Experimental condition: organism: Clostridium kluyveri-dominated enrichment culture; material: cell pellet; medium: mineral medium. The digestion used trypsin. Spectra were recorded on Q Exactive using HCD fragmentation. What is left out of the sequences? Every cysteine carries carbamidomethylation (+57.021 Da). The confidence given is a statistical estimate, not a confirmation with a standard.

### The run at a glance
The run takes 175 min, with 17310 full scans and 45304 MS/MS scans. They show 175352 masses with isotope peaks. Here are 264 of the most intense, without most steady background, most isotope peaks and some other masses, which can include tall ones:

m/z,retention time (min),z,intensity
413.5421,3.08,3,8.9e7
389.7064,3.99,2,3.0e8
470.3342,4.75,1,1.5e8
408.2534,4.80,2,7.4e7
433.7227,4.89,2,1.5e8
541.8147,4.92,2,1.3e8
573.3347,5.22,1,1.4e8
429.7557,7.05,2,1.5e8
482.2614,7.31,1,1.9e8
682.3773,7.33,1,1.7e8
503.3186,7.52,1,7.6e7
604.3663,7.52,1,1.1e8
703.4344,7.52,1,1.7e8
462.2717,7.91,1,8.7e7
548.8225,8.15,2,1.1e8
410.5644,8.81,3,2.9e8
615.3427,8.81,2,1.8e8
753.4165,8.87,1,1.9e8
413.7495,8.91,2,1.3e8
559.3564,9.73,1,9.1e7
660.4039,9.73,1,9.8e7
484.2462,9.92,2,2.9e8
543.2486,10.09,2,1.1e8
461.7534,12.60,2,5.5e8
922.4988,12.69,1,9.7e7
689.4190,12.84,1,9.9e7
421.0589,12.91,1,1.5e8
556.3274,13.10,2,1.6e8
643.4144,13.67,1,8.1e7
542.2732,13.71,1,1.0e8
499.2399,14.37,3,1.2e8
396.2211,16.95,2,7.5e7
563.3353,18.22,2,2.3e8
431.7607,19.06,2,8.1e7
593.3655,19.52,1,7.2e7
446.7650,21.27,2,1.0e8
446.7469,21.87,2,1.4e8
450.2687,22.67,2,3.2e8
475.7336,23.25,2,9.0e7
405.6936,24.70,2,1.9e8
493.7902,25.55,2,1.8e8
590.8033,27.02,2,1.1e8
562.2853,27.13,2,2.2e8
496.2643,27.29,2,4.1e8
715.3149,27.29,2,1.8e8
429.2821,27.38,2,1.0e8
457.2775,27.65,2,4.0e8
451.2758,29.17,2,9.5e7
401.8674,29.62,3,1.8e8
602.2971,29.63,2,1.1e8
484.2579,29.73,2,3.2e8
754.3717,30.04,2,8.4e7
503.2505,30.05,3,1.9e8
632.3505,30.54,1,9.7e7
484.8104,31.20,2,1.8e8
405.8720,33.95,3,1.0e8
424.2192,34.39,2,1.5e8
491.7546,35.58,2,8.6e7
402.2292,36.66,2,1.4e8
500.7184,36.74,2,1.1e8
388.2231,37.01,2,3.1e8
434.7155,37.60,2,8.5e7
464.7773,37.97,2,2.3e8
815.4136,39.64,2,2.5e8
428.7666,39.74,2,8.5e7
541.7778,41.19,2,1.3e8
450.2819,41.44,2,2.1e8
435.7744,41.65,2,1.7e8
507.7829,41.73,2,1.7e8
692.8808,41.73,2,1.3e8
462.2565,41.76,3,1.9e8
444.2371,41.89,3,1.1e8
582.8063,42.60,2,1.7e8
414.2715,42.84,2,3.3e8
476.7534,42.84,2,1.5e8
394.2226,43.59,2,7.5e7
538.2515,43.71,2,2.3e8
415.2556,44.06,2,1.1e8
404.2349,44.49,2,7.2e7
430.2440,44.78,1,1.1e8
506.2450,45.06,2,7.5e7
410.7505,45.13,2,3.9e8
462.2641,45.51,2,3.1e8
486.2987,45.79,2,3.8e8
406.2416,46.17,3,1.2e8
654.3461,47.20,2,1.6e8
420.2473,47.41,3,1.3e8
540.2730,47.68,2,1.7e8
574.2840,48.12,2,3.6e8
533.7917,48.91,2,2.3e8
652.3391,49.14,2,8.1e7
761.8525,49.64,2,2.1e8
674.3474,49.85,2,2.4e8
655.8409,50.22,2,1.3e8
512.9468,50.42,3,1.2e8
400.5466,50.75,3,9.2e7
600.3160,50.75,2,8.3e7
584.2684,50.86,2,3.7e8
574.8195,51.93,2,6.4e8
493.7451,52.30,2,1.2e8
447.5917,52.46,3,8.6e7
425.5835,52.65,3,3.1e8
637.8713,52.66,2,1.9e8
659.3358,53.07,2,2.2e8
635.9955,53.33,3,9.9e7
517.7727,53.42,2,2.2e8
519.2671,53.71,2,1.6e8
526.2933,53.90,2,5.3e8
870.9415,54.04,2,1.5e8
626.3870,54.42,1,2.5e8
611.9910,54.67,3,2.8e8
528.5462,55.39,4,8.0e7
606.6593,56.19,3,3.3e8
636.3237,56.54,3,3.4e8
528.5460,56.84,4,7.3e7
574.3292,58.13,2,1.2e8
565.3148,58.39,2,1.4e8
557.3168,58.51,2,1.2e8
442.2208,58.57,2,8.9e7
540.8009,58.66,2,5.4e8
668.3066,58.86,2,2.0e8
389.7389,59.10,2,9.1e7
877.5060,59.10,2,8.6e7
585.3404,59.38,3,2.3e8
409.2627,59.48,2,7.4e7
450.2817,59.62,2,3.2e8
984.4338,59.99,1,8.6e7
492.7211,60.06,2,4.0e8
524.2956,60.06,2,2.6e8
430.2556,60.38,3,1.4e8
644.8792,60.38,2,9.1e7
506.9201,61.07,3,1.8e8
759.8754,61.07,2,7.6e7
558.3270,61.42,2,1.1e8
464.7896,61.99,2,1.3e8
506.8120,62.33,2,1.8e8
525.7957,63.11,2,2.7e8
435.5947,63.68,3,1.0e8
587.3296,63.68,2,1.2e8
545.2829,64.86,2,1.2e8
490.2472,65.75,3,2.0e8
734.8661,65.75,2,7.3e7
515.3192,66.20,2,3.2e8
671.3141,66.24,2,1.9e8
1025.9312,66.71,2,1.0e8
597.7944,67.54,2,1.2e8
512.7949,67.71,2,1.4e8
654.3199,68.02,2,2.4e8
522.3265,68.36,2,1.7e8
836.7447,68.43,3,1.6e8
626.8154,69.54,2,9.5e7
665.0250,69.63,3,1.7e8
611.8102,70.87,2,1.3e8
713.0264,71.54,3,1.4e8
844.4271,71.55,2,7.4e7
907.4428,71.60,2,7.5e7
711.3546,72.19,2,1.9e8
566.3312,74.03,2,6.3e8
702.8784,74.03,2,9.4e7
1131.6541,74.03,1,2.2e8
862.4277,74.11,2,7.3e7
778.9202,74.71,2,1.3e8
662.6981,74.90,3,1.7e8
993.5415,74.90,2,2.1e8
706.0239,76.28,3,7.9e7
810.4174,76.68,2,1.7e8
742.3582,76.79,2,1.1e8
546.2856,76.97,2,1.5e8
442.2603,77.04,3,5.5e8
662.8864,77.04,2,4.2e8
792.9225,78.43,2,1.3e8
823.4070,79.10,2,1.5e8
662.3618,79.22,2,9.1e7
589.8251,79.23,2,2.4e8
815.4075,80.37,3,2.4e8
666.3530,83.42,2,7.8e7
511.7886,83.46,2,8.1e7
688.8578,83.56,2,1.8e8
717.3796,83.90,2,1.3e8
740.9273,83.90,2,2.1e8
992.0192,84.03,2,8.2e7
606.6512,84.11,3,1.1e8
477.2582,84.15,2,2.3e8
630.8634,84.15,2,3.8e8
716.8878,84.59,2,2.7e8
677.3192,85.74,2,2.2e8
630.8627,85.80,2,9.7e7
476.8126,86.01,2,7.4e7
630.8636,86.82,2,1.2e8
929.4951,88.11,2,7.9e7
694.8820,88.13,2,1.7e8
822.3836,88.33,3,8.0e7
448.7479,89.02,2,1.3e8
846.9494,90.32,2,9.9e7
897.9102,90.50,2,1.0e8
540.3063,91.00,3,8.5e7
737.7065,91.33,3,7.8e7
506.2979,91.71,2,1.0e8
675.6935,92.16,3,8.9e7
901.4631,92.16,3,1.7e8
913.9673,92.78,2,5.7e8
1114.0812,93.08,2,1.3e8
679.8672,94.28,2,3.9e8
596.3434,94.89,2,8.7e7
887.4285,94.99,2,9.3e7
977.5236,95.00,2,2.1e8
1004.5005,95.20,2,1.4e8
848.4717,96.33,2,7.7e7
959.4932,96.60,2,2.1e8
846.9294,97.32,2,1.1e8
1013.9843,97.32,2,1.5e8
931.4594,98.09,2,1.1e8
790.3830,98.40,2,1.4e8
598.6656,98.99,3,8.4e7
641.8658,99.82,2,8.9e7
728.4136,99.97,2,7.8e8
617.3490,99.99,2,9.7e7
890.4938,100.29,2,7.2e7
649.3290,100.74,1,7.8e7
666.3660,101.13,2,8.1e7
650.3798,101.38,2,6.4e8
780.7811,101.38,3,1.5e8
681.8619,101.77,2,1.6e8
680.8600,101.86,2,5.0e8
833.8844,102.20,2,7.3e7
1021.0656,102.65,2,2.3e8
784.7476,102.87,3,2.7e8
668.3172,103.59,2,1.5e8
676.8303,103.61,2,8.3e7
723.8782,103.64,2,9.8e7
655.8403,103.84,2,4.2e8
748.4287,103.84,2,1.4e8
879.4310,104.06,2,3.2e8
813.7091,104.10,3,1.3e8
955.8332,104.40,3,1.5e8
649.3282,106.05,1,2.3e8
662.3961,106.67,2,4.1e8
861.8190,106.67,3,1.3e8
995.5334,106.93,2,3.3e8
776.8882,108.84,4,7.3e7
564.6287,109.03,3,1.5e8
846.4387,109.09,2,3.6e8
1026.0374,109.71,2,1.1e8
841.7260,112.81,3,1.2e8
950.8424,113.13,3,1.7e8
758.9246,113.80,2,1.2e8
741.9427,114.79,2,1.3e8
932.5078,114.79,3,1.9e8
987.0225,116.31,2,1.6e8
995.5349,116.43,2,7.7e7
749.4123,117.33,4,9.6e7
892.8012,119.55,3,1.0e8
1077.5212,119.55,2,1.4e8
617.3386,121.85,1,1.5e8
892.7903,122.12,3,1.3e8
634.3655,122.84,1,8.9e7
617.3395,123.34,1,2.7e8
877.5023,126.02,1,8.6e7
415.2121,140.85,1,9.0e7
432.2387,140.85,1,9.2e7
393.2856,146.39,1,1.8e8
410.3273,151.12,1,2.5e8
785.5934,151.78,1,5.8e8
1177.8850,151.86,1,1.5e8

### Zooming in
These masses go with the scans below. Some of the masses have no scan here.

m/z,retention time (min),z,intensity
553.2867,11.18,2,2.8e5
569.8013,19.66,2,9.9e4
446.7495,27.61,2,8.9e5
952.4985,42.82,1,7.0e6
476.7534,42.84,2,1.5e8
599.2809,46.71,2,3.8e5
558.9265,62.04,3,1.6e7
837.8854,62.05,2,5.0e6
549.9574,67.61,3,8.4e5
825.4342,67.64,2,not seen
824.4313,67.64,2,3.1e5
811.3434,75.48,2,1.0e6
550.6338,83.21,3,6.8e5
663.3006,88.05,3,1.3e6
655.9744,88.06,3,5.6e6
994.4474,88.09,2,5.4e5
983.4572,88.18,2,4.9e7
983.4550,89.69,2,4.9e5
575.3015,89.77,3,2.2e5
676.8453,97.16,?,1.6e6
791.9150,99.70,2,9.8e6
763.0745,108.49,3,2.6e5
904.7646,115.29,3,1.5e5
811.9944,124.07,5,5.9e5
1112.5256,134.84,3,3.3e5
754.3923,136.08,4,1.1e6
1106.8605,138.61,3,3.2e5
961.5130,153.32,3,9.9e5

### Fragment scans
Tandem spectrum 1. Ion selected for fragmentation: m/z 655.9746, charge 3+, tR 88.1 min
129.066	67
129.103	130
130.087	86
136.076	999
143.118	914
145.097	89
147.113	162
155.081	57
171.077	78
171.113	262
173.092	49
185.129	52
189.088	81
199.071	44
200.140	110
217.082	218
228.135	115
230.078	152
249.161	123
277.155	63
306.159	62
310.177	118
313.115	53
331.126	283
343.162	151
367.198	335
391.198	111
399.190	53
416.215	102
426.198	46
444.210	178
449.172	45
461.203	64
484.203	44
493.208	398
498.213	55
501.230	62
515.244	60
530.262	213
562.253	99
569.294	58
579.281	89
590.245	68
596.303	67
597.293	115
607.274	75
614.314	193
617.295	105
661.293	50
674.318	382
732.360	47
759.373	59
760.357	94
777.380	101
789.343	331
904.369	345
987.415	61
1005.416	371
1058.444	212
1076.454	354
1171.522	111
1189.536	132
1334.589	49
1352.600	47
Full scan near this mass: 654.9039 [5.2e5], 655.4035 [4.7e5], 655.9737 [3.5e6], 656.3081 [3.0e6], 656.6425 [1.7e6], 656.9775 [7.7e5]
Matched peaks:
- 147.11: y1
- 310.18: y2
- 367.20: y3
- 530.26: y4
- 617.30: y5
- 674.32: y6
- 789.34: y7
- 904.37: y8
- 1005.42: y9
- 1076.45: y10
- 1189.54: y11
- 1352.60: y12
- 171.11: b2
- 501.23: b5
- 614.31: b6
- 777.38: b7
- 129.10: y1-H2O
- 130.09: y1-NH3
- 987.42: y9-H2O
- 1058.44: y10-H2O
- 1171.52: y11-H2O
- 1334.59: y12-H2O
- 484.20: b5-NH3
- 596.30: b6-H2O
- 597.29: b6-NH3
- 759.37: b7-H2O
- 760.36: b7-NH3
- 143.12: a2
- 145.10: internal AT-CO
- 155.08: internal AT-H2O
- 173.09: internal AT
- 185.13: internal IA
- 189.09: internal TD-CO
- 199.07: internal TD-H2O
- 200.14: internal NL-CO
- 217.08: internal TD
- 228.14: internal NL
- 230.08: internal DN
- 249.16: internal LY-CO
- 277.16: internal LY
- 313.12: internal TDN-H2O
- 331.13: internal TDN
- 343.16: internal DNL
- 391.20: internal NLY
- 444.21: internal TDNL
- 136.08: imm(Y)
Ranking:
1. AVTDNLYIATDDGSYGYK [firm, 99%]

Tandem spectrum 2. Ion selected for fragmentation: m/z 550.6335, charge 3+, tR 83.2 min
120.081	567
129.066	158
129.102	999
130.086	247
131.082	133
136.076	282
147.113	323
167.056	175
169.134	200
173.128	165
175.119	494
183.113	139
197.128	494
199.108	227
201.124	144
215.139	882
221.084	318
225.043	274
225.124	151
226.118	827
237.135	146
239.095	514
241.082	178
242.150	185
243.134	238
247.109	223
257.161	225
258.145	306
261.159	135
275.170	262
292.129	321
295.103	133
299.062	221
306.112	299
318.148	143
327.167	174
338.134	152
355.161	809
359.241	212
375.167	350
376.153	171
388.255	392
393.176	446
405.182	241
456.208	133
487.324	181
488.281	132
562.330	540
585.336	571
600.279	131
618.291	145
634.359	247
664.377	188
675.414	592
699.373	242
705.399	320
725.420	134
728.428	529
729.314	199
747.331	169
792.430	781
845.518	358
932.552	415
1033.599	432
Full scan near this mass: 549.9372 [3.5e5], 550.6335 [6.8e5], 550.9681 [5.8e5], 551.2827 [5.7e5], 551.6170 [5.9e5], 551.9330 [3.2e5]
Matched peaks:
- 175.12: y1
- 562.33: y5
- 675.41: y6
- 845.52: y8
- 932.55: y9
- 1033.60: y10
- 243.13: b2
- 225.12: b2-H2O
- 215.14: a2
- 258.15: internal SGI
- 375.17: internal MGSV
Ranking:
1. ELMGSVTSGIISATKR [good, 90%]

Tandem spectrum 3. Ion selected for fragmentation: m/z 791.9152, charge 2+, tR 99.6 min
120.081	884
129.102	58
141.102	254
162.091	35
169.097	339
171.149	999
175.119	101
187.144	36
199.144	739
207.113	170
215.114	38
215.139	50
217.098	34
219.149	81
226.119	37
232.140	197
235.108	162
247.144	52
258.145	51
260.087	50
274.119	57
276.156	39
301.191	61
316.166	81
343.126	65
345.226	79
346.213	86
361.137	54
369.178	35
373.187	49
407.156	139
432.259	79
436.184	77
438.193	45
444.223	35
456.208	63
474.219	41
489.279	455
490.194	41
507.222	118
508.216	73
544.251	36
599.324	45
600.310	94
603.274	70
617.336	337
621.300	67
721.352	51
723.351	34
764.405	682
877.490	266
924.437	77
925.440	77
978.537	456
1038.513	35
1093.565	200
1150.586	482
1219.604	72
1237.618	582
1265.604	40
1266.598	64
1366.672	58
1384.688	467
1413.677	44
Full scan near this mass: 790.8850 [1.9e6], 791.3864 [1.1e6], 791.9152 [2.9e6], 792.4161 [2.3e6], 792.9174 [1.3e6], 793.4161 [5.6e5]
Matched peaks:
- 175.12: y1
- 232.14: y2
- 345.23: y3
- 432.26: y4
- 489.28: y5
- 617.34: y6
- 764.41: y7
- 877.49: y8
- 978.54: y9
- 1093.57: y10
- 1150.59: y11
- 1237.62: y12
- 1384.69: y13
- 199.14: b2
- 346.21: b3
- 215.11: y2-NH3
- 599.32: y6-H2O
- 600.31: y6-NH3
- 1219.60: y12-H2O
- 1366.67: y13-H2O
- 171.15: a2
- 187.14: internal TL-CO
- 207.11: internal FS-CO
- 215.14: internal TL
- 217.10: internal FS-H2O
- 219.15: internal VF-CO
- 235.11: internal FS
- 247.14: internal VF
- 258.15: internal GSI
- 260.09: internal SGD
- 361.14: internal SGDT
- 407.16: internal FSGD
- 120.08: imm(F)
Ranking:
1. VVFSGDTLFQGSIGR [firm, 99%]

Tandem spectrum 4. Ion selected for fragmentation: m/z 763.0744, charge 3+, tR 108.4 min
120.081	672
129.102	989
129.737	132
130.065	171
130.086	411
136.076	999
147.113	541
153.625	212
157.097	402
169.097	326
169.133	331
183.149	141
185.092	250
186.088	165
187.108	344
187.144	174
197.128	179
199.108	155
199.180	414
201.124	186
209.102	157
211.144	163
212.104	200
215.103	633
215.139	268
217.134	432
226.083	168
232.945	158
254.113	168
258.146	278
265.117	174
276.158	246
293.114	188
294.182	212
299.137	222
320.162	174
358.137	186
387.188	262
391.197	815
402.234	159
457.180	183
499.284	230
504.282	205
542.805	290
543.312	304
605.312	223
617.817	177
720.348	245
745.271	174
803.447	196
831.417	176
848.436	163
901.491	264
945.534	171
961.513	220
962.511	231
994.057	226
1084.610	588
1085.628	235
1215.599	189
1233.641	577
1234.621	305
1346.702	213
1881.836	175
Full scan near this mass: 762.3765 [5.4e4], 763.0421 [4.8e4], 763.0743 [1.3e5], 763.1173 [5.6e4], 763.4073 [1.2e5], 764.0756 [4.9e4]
Matched peaks:
- 147.11: y1
- 276.16: y2
- 605.31: y5
- 720.35: y6
- 848.44: y7
- 961.51: y8
- 1233.64: y11
- 1346.70: y12
- 901.49: y17^2
- 215.10: b2
- 129.10: y1-H2O
- 130.09: y1-NH3
- 258.15: y2-H2O
- 387.19: y3-H2O
- 831.42: y7-NH3
- 1215.60: y11-H2O
- 187.11: a2
- 962.51: y8 isotope
Ranking:
1. VDSPSGTALLLGNTIKDSIEEK [good, 90%]

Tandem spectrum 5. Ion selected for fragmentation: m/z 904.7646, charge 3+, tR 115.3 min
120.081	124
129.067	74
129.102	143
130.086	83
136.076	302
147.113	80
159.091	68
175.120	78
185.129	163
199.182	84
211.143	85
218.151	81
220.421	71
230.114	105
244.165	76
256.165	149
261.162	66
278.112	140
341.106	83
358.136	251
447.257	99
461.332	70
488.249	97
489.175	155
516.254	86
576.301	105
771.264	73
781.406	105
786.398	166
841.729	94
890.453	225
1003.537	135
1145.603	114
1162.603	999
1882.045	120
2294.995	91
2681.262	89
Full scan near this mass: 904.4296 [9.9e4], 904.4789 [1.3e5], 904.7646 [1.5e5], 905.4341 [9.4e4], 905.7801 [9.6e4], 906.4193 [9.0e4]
Matched peaks:
- 147.11: y1
- 218.15: y2
- 447.26: y4
- 576.30: y5
- 890.45: y8
- 1003.54: y9
- 358.14: b3
- 489.18: b4
- 129.10: y1-H2O
- 130.09: y1-NH3
- 341.11: b3-NH3
- 136.08: imm(Y)
Ranking:
1. NDQMIEQYDTLTQQLNSIETQAK at M+1 [good, 85%]

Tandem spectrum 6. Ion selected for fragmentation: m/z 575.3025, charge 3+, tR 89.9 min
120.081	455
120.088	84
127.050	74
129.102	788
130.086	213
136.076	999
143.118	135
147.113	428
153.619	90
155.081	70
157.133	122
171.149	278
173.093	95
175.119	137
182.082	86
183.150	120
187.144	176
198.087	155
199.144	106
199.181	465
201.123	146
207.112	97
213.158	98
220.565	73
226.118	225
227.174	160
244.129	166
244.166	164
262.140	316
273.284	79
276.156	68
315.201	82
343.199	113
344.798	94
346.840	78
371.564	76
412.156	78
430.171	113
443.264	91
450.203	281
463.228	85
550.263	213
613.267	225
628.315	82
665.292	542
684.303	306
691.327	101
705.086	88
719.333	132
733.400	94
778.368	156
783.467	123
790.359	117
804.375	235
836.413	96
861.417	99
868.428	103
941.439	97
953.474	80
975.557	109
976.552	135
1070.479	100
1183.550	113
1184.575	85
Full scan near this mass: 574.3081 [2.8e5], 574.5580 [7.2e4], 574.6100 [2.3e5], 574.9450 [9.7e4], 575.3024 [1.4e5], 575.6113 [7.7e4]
Matched peaks:
- 147.11: y1
- 463.23: y4
- 550.26: y5
- 665.29: y6
- 778.37: y7
- 941.44: y8
- 1070.48: y9
- 199.14: b2
- 783.47: b7
- 129.10: y1-H2O
- 130.09: y1-NH3
- 171.15: a2
- 343.20: internal VDK
- 136.08: imm(Y)
Ranking:
1. VVDKVIEYIDSCGVK [firm, 99%]

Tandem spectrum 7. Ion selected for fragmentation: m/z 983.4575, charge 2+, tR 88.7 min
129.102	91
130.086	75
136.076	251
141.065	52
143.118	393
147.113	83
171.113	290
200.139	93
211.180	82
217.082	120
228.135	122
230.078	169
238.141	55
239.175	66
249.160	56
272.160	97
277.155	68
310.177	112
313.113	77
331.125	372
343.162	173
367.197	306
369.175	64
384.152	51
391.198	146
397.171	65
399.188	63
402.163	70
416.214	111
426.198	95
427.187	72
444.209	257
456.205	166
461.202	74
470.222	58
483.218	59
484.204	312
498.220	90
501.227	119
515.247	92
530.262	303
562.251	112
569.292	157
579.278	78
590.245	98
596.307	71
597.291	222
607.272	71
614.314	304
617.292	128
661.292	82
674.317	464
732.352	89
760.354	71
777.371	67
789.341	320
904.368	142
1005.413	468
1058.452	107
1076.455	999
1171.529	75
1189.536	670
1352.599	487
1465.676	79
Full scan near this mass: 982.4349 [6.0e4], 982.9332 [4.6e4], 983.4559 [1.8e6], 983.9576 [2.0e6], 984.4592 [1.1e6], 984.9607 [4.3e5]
The same neutral mass as scan 1, in a different charge state. Shared peaks include that scan's y5, y6, y7, y8, y9, y10, y11 and y12.
Matched peaks:
- 147.11: y1
- 310.18: y2
- 367.20: y3
- 530.26: y4
- 617.29: y5
- 674.32: y6
- 789.34: y7
- 904.37: y8
- 1005.41: y9
- 1076.46: y10
- 1189.54: y11
- 1352.60: y12
- 1465.68: y13
- 171.11: b2
- 272.16: b3
- 501.23: b5
- 614.31: b6
- 777.37: b7
- 129.10: y1-H2O
- 130.09: y1-NH3
- 1171.53: y11-H2O
- 369.18: b4-H2O
- 483.22: b5-H2O
- 484.20: b5-NH3
- 596.31: b6-H2O
- 597.29: b6-NH3
- 760.35: b7-NH3
- 143.12: a2
- 200.14: internal NL-CO
- 217.08: internal TD
- 228.14: internal NL
- 230.08: internal DN
- 249.16: internal LY-CO
- 277.16: internal LY
- 313.11: internal TDN-H2O
- 331.13: internal TDN
- 343.16: internal DNL
- 384.15: internal YGY
- 391.20: internal NLY
- 444.21: internal TDNL
- 136.08: imm(Y)
Ranking:
1. AVTDNLYIATDDGSYGYK [firm, 99%]

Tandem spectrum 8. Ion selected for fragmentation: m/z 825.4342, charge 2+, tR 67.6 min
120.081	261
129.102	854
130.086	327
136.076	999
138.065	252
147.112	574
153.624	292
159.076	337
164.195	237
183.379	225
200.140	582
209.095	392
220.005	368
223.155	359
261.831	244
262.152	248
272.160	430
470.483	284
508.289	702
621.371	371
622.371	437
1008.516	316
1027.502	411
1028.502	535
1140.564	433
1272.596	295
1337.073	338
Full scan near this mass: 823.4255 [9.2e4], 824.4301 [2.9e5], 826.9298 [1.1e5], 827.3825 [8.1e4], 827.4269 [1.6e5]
Matched peaks:
- 147.11: y1
- 1027.50: y9
- 1140.56: y10
- 159.08: b2
- 272.16: b3
- 508.29: b5
- 621.37: b6
- 129.10: y1-H2O
- 130.09: y1-NH3
- 136.08: imm(Y)
- 622.37: b6 isotope
- 1028.50: y9 isotope
Ranking:
1. TGLVHISEVSDTYVK at M+2 [good, 90%]

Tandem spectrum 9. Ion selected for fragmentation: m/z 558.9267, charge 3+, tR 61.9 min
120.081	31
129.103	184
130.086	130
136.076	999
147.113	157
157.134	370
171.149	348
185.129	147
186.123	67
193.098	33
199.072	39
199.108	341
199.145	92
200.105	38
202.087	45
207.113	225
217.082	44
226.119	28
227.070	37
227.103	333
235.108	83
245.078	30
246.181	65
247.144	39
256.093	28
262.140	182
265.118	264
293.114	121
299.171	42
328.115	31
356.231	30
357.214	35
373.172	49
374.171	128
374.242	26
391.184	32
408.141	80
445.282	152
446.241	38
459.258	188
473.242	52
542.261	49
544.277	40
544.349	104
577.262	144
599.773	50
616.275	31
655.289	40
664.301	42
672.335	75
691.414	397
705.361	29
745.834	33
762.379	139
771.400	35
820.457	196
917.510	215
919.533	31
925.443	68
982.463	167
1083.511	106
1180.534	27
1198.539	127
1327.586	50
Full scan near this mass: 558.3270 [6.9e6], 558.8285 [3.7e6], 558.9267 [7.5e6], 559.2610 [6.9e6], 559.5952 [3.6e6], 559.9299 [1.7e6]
Matched peaks:
- 147.11: y1
- 262.14: y2
- 391.18: y3
- 577.26: y4
- 705.36: y5
- 762.38: y6
- 925.44: y7
- 982.46: y8
- 1083.51: y9
- 542.26: y9^2
- 1198.54: y10
- 599.77: y10^2
- 1327.59: y11
- 664.30: y11^2
- 185.13: b2
- 129.10: y1-H2O
- 130.09: y1-NH3
- 373.17: y3-H2O
- 1180.53: y10-H2O
- 655.29: y11-H2O^2
- 157.13: a2
- 186.12: internal GK
- 199.07: internal DT-H2O
- 207.11: internal AY-CO
- 217.08: internal DT
- 235.11: internal AY
- 245.08: internal ED
- 265.12: internal YE-CO
- 293.11: internal YE
- 408.14: internal YED
- 136.08: imm(Y)
Ranking:
1. LAYEDTGYGKWEDK [firm, 99%]

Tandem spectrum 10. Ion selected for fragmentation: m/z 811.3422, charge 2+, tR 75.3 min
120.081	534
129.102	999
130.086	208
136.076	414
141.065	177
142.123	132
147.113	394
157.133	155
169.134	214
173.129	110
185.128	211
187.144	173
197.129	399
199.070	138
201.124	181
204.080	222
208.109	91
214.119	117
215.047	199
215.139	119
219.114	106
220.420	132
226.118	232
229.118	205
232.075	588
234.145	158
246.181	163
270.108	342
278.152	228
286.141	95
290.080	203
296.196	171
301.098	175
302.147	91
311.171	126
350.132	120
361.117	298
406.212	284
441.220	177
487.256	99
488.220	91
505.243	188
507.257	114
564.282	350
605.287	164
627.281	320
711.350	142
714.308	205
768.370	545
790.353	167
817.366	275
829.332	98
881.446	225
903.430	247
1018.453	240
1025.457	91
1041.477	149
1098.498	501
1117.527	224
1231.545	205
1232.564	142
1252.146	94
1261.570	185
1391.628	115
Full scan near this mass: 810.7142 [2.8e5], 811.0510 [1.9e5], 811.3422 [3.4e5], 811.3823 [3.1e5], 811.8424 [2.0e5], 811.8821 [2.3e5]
Matched peaks:
- 147.11: y1
- 246.18: y2
- 406.21: y3
- 507.26: y4
- 564.28: y5
- 711.35: y6
- 768.37: y7
- 881.45: y8
- 1041.48: y9
- 1098.50: y10
- 1261.57: y11
- 232.08: b2
- 361.12: b3
- 129.10: y1-H2O
- 130.09: y1-NH3
- 204.08: a2
- 350.13: internal EYG
- 120.08: imm(F)
- 136.08: imm(Y)
Ranking:
1. ACEYGCLGFGTCVK [firm, 99%]

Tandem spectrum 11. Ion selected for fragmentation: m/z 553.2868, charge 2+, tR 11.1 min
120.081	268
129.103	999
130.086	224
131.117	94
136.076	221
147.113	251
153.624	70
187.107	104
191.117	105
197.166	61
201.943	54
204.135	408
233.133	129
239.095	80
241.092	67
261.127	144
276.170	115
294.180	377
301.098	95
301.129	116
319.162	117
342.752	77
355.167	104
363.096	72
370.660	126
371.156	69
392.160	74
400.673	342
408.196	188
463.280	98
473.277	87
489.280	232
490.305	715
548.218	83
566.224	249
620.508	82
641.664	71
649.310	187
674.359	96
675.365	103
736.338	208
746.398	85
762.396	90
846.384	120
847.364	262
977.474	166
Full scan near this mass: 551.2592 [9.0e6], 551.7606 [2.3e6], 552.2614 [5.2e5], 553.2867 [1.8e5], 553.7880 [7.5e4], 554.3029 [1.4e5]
Matched peaks:
- 147.11: y1
- 204.14: y2
- 319.16: y3
- 566.22: y5
- 736.34: y7
- 977.47: y9
- 129.10: y1-H2O
- 130.09: y1-NH3
- 187.11: y2-NH3
- 548.22: y5-H2O
- 846.38: y8-H2O
- 847.36: y8-NH3
- 363.10: internal SCN[Deamidated]
Ranking:
1. KLQGISCN[Deamidated]GK [firm, 99%]

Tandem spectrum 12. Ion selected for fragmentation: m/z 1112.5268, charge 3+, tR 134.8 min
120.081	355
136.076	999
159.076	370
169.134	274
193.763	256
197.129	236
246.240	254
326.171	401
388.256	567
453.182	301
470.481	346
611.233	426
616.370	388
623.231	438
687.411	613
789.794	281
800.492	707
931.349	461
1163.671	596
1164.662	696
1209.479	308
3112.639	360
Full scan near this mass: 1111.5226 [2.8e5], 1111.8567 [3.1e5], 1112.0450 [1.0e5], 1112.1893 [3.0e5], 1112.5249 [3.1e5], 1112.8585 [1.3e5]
Matched peaks:
- 388.26: y4
- 616.37: y6
- 687.41: y7
- 800.49: y8
- 1163.67: y11
- 931.35: b8
- 623.23: b6-CH4SO
- 159.08: internal GT
- 169.13: internal PV-CO
- 197.13: internal PV
- 326.17: internal PVE
- 120.08: imm(F)
- 136.08: imm(Y)
Ranking:
1. YGMM[Oxidation]GMPFPVEYGGSGTDYLSYIIAVEGLAK at M+3 [speculative, 20%]
2. YGM[Oxidation]MGMPFPVEYGGSGTDYLSYIIAVEGLAK at M+3 [speculative, 20%]
3. YGMMGM[Oxidation]PFPVEYGGSGTDYLSYIIAVEGLAK at M+3 [speculative, 20%]

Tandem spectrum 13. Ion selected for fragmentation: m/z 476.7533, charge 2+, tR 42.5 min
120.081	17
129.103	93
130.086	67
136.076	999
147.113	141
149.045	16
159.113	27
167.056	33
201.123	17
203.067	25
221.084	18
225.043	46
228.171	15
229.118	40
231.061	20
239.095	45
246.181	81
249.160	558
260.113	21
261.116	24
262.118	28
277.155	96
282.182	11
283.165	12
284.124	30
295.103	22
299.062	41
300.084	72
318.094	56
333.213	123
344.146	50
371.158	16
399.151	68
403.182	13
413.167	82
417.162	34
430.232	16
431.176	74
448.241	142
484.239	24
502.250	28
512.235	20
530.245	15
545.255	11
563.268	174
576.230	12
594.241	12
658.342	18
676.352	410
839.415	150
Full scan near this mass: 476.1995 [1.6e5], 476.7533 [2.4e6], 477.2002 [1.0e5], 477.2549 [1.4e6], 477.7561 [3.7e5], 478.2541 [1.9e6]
Matched peaks:
- 147.11: y1
- 246.18: y2
- 333.21: y3
- 448.24: y4
- 563.27: y5
- 676.35: y6
- 839.42: y7
- 277.16: b2
- 129.10: y1-H2O
- 130.09: y1-NH3
- 228.17: y2-H2O
- 430.23: y4-H2O
- 545.26: y5-H2O
- 658.34: y6-H2O
- 249.16: a2
- 201.12: internal ID-CO
- 203.07: internal DS
- 229.12: internal ID
- 231.06: internal DD
- 300.08: internal DDS-H2O
- 318.09: internal DDS
- 344.15: internal IDD
- 417.16: internal DDSV
- 431.18: internal IDDS
- 136.08: imm(Y)
Ranking:
1. LYIDDSVK [firm, 99%]

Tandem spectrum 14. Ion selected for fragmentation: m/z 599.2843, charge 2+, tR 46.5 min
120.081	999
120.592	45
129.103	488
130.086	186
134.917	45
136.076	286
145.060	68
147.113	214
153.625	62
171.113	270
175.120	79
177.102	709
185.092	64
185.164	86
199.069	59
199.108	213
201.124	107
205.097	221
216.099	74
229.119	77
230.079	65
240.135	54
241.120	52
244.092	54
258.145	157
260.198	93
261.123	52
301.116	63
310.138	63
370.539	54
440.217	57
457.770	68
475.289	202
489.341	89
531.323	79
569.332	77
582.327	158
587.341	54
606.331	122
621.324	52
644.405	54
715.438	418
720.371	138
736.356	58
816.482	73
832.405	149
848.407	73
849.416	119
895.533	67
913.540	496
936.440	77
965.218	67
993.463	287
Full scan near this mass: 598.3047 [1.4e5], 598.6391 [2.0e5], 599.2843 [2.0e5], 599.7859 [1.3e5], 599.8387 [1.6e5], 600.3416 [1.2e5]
Matched peaks:
- 147.11: y1
- 260.20: y2
- 475.29: y4
- 606.33: y5
- 720.37: y6
- 849.42: y7
- 936.44: y8
- 993.46: y9
- 205.10: b2
- 129.10: y1-H2O
- 130.09: y1-NH3
- 177.10: a2
- 145.06: internal GS
- 216.10: internal SQ
- 244.09: internal EN
- 120.08: imm(F)
Ranking:
1. GFGSENMSQIK [firm, 99%]

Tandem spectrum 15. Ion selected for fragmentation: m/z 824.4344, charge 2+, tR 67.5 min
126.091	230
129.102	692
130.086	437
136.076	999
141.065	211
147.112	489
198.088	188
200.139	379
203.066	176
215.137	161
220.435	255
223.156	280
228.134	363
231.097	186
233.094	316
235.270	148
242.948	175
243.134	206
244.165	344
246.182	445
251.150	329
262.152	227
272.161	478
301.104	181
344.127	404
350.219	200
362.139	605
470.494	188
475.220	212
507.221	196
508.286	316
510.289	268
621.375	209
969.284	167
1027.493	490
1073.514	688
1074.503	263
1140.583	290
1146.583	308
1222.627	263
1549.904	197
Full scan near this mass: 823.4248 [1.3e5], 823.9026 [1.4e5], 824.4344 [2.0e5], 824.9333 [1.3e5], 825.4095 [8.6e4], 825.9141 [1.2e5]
Matched peaks:
- 147.11: y1
- 246.18: y2
- 510.29: y4
- 1027.49: y9
- 1140.58: y10
- 272.16: b3
- 508.29: b5
- 621.38: b6
- 129.10: y1-H2O
- 130.09: y1-NH3
- 141.07: b2-H2O
- 244.17: a3
- 350.22: internal LVH
- 136.08: imm(Y)
Ranking:
1. TGLVHISEVSDTYVK [good, 90%]

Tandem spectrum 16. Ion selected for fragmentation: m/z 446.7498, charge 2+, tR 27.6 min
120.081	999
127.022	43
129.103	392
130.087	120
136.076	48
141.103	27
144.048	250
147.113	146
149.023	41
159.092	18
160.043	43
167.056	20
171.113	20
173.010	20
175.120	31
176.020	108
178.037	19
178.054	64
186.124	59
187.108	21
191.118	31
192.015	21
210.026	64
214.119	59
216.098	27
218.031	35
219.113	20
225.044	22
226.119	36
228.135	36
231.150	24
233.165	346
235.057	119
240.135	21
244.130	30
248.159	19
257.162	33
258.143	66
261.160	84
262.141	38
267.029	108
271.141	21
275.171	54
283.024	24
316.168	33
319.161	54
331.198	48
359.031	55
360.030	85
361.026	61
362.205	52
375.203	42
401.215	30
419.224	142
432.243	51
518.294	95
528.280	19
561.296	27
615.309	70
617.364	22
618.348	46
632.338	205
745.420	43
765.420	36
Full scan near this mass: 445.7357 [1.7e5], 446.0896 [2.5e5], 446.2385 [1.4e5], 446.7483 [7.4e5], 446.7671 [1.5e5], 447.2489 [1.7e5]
Matched peaks:
- 147.11: y1
- 632.34: y5
- 745.42: y6
- 261.16: b2
- 129.10: y1-H2O
- 130.09: y1-NH3
- 258.14: y2-H2O
- 615.31: y5-NH3
- 233.17: a2
- 171.11: internal GI
- 120.08: imm(F)
- 159.09: imm(W)
Ranking:
1. FIWGIEK [tentative, 55%]
2. FALASQQK [speculative, 10%]

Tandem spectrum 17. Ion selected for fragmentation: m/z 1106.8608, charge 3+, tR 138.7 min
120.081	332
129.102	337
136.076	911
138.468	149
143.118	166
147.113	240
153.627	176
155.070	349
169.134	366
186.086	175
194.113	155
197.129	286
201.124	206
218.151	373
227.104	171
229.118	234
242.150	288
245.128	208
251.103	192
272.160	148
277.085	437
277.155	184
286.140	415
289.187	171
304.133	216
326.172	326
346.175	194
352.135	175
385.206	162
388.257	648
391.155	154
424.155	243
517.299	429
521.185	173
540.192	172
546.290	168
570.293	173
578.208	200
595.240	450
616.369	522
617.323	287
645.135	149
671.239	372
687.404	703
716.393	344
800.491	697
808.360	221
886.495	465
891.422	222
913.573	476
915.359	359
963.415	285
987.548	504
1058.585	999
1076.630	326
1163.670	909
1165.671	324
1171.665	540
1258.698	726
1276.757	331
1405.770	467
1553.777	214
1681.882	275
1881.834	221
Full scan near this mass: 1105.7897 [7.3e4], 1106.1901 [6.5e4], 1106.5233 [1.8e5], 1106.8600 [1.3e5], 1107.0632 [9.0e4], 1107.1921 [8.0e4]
Matched peaks:
- 147.11: y1
- 218.15: y2
- 388.26: y4
- 517.30: y5
- 616.37: y6
- 687.40: y7
- 800.49: y8
- 913.57: y9
- 1076.63: y10
- 1163.67: y11
- 1276.76: y12
- 352.14: b3
- 540.19: b5
- 671.24: b6
- 915.36: b8
- 129.10: y1-H2O
- 201.12: y2-NH3
- 242.15: internal GLA
- 286.14: internal VEG
- 326.17: internal PVE
- 570.29: internal PFPVE
- 120.08: imm(F)
- 136.08: imm(Y)
Ranking:
1. YGMMGMPFPVEYGGSGTDYLSYIIAVEGLAK at M+2 [firm, 99%]

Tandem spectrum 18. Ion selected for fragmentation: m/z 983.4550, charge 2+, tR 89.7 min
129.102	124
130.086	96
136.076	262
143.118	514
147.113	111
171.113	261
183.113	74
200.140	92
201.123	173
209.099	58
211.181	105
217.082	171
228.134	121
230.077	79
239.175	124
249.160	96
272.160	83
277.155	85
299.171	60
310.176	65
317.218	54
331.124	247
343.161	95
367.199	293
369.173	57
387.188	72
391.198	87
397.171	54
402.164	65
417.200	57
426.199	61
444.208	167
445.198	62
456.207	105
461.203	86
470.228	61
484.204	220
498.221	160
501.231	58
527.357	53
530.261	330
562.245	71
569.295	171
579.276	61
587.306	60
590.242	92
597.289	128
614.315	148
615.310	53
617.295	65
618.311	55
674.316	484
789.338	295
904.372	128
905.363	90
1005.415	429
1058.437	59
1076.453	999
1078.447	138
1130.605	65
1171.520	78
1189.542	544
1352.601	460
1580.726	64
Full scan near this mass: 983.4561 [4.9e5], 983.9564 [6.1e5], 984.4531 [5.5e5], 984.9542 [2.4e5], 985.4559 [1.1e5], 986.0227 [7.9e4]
Same precursor as scan 7. Shared peaks include scan 7's y5, y6, y7, y8, y9, y10, y11 and y12.
Matched peaks:
- 147.11: y1
- 310.18: y2
- 367.20: y3
- 530.26: y4
- 617.30: y5
- 674.32: y6
- 789.34: y7
- 904.37: y8
- 1005.42: y9
- 1076.45: y10
- 1189.54: y11
- 1352.60: y12
- 171.11: b2
- 272.16: b3
- 387.19: b4
- 501.23: b5
- 614.32: b6
- 129.10: y1-H2O
- 130.09: y1-NH3
- 1058.44: y10-H2O
- 1171.52: y11-H2O
- 369.17: b4-H2O
- 484.20: b5-NH3
- 597.29: b6-NH3
- 143.12: a2
- 183.11: internal VT-H2O
- 200.14: internal NL-CO
- 201.12: internal VT
- 217.08: internal TD
- 228.13: internal NL
- 230.08: internal DN
- 249.16: internal LY-CO
- 277.16: internal LY
- 331.12: internal TDN
- 343.16: internal DNL
- 391.20: internal NLY
- 444.21: internal TDNL
- 136.08: imm(Y)
Ranking:
1. AVTDNLYIATDDGSYGYK [firm, 99%]

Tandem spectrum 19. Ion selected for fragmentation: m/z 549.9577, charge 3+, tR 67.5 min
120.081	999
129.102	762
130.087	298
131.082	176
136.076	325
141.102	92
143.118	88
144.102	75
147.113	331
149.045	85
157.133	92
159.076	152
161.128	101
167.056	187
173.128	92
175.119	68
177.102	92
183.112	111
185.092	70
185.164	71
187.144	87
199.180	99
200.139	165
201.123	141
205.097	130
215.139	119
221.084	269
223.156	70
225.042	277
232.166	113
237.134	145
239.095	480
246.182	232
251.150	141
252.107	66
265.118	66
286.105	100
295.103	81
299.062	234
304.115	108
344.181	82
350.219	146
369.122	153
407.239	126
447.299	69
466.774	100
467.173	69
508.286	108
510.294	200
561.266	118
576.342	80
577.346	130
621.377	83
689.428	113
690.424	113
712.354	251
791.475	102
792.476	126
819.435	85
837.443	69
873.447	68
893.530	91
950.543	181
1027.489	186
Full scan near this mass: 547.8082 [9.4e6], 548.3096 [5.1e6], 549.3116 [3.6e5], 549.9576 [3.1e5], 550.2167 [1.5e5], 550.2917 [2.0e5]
The same neutral mass as scan 15, at another charge and at about the same time. Recurring here: scan 15's b5, b6, y1, y2, y4 and y9.
Matched peaks:
- 147.11: y1
- 246.18: y2
- 510.29: y4
- 712.35: y6
- 1027.49: y9
- 159.08: b2
- 508.29: b5
- 621.38: b6
- 837.44: b8
- 129.10: y1-H2O
- 130.09: y1-NH3
- 819.44: b8-H2O
- 131.08: a2
- 286.11: internal SDT-H2O
- 304.12: internal SDT
- 350.22: internal LVH
- 407.24: internal GLVH
- 136.08: imm(Y)
Ranking:
1. TGLVHISEVSDTYVK [firm, 99%]

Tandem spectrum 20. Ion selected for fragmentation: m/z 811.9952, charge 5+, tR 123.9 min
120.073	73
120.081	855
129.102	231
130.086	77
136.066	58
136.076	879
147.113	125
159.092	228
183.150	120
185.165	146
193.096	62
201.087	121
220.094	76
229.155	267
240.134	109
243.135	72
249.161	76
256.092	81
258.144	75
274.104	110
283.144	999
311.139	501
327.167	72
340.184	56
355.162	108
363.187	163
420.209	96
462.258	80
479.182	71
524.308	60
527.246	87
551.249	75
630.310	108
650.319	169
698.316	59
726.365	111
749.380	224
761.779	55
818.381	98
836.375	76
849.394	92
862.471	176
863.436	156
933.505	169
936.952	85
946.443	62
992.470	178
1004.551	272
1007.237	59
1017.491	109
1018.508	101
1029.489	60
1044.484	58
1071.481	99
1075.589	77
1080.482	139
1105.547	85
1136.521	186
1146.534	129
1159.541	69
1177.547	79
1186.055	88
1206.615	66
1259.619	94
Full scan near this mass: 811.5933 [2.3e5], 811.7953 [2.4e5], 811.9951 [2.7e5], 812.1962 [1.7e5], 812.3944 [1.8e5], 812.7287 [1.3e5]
Matched peaks:
- 147.11: y1
- 363.19: y3
- 462.26: y4
- 726.37: y6
- 863.44: y7
- 992.47: y8
- 1105.55: y9
- 1206.62: y10
- 1136.52: y19^2
- 1186.06: y20^2
- 311.14: b2
- 1159.54: b9
- 129.10: y1-H2O
- 130.09: y1-NH3
- 258.14: y2-H2O
- 1071.48: y18-NH3^2
- 1177.55: y20-NH3^2
- 283.14: a2
- 201.09: internal AE
- 243.14: internal EI
- 524.31: internal PLAEI
- 120.08: imm(F)
- 136.08: imm(Y)
Ranking:
1. FYIGYEEKEPLAEIVLDDFNKDSMTIEHTYVSEK at M+3 [good, 90%]

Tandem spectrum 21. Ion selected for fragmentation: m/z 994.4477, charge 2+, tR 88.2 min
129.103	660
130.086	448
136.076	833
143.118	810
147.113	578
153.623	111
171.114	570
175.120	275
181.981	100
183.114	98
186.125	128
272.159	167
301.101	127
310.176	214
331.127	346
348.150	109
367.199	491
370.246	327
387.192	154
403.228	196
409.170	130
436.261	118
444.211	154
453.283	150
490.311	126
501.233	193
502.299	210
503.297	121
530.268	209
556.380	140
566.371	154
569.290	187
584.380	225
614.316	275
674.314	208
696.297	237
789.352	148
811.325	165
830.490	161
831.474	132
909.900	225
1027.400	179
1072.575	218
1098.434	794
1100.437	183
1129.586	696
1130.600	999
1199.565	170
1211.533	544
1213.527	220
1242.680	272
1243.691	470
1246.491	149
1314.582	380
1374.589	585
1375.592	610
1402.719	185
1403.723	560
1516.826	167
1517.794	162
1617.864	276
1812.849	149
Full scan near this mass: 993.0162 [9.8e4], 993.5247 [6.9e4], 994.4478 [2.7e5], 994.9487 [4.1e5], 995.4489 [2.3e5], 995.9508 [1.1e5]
Compared with scan 1, this peptide measures about 21.98 Da heavier. The peaks in common include scan 1's b5, b6, y1, y2, y3, y4, y6 and y7. Shifted by that mass: scan 1's y9 to 1027.40, y10 to 1098.43, y11 to 1211.53, y12 to 1374.59.
Matched peaks:
- 147.11: y1
- 310.18: y2
- 367.20: y3
- 530.27: y4
- 674.31: y6
- 789.35: y7
- 1027.40: y9
- 1098.43: y10
- 1211.53: y11
- 1374.59: y12
- 171.11: b2
- 272.16: b3
- 387.19: b4
- 501.23: b5
- 614.32: b6
- 1199.57: b11
- 1314.58: b12
- 129.10: y1-H2O
- 130.09: y1-NH3
- 143.12: a2
- 331.13: internal TDN
- 444.21: internal TDNL
- 136.08: imm(Y)
- 1375.59: y12 isotope
Ranking:
1. AVTDNLYIATDDGSYGYK, carrying a sodium ion in place of a proton (+21.982 Da) at an undetermined site [good, 90%]

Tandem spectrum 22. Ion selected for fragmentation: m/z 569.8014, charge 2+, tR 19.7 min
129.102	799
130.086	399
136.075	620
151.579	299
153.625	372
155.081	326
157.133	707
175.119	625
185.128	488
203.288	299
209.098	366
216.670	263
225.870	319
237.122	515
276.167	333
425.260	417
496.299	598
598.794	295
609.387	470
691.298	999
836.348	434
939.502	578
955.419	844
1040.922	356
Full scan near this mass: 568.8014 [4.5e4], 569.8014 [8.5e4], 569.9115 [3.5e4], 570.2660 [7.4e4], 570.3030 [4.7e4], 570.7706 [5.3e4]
Matched peaks:
- 175.12: y1
- 425.26: y3
- 496.30: y4
- 609.39: y5
- 939.50: y8
Ranking:
1. QANDTIAHIR [firm, 99%]

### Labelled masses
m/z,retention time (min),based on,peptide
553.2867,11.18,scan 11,KLQGISCN[Deamidated]GK
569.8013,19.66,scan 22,QANDTIAHIR
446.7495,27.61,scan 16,FIWGIEK (uncertain)
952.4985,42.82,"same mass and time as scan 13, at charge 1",LYIDDSVK
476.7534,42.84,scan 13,LYIDDSVK
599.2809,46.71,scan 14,GFGSENMSQIK
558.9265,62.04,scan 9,LAYEDTGYGKWEDK
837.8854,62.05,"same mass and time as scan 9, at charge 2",LAYEDTGYGKWEDK
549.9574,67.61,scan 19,TGLVHISEVSDTYVK
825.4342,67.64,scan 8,TGLVHISEVSDTYVK at M+2
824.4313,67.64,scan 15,TGLVHISEVSDTYVK
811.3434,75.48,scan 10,ACEYGCLGFGTCVK
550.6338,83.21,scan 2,ELMGSVTSGIISATKR
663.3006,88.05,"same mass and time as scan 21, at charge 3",AVTDNLYIATDDGSYGYK with a sodium ion in place of a proton (+21.982 Da); the site is not settled
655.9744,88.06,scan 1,AVTDNLYIATDDGSYGYK
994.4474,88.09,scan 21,"AVTDNLYIATDDGSYGYK and a sodium ion in place of a proton (+21.982 Da), position not fixed by the fragments"
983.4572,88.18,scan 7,AVTDNLYIATDDGSYGYK
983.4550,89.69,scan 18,AVTDNLYIATDDGSYGYK
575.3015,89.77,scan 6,VVDKVIEYIDSCGVK
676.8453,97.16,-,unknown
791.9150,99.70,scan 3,VVFSGDTLFQGSIGR
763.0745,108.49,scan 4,VDSPSGTALLLGNTIKDSIEEK
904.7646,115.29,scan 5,NDQMIEQYDTLTQQLNSIETQAK at M+1
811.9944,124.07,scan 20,FYIGYEEKEPLAEIVLDDFNKDSMTIEHTYVSEK at M+3
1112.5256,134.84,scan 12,YGMM[Oxidation]GMPFPVEYGGSGTDYLSYIIAVEGLAK at M+3 (only a guess)
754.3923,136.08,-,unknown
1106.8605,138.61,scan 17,YGMMGMPFPVEYGGSGTDYLSYIIAVEGLAK at M+2
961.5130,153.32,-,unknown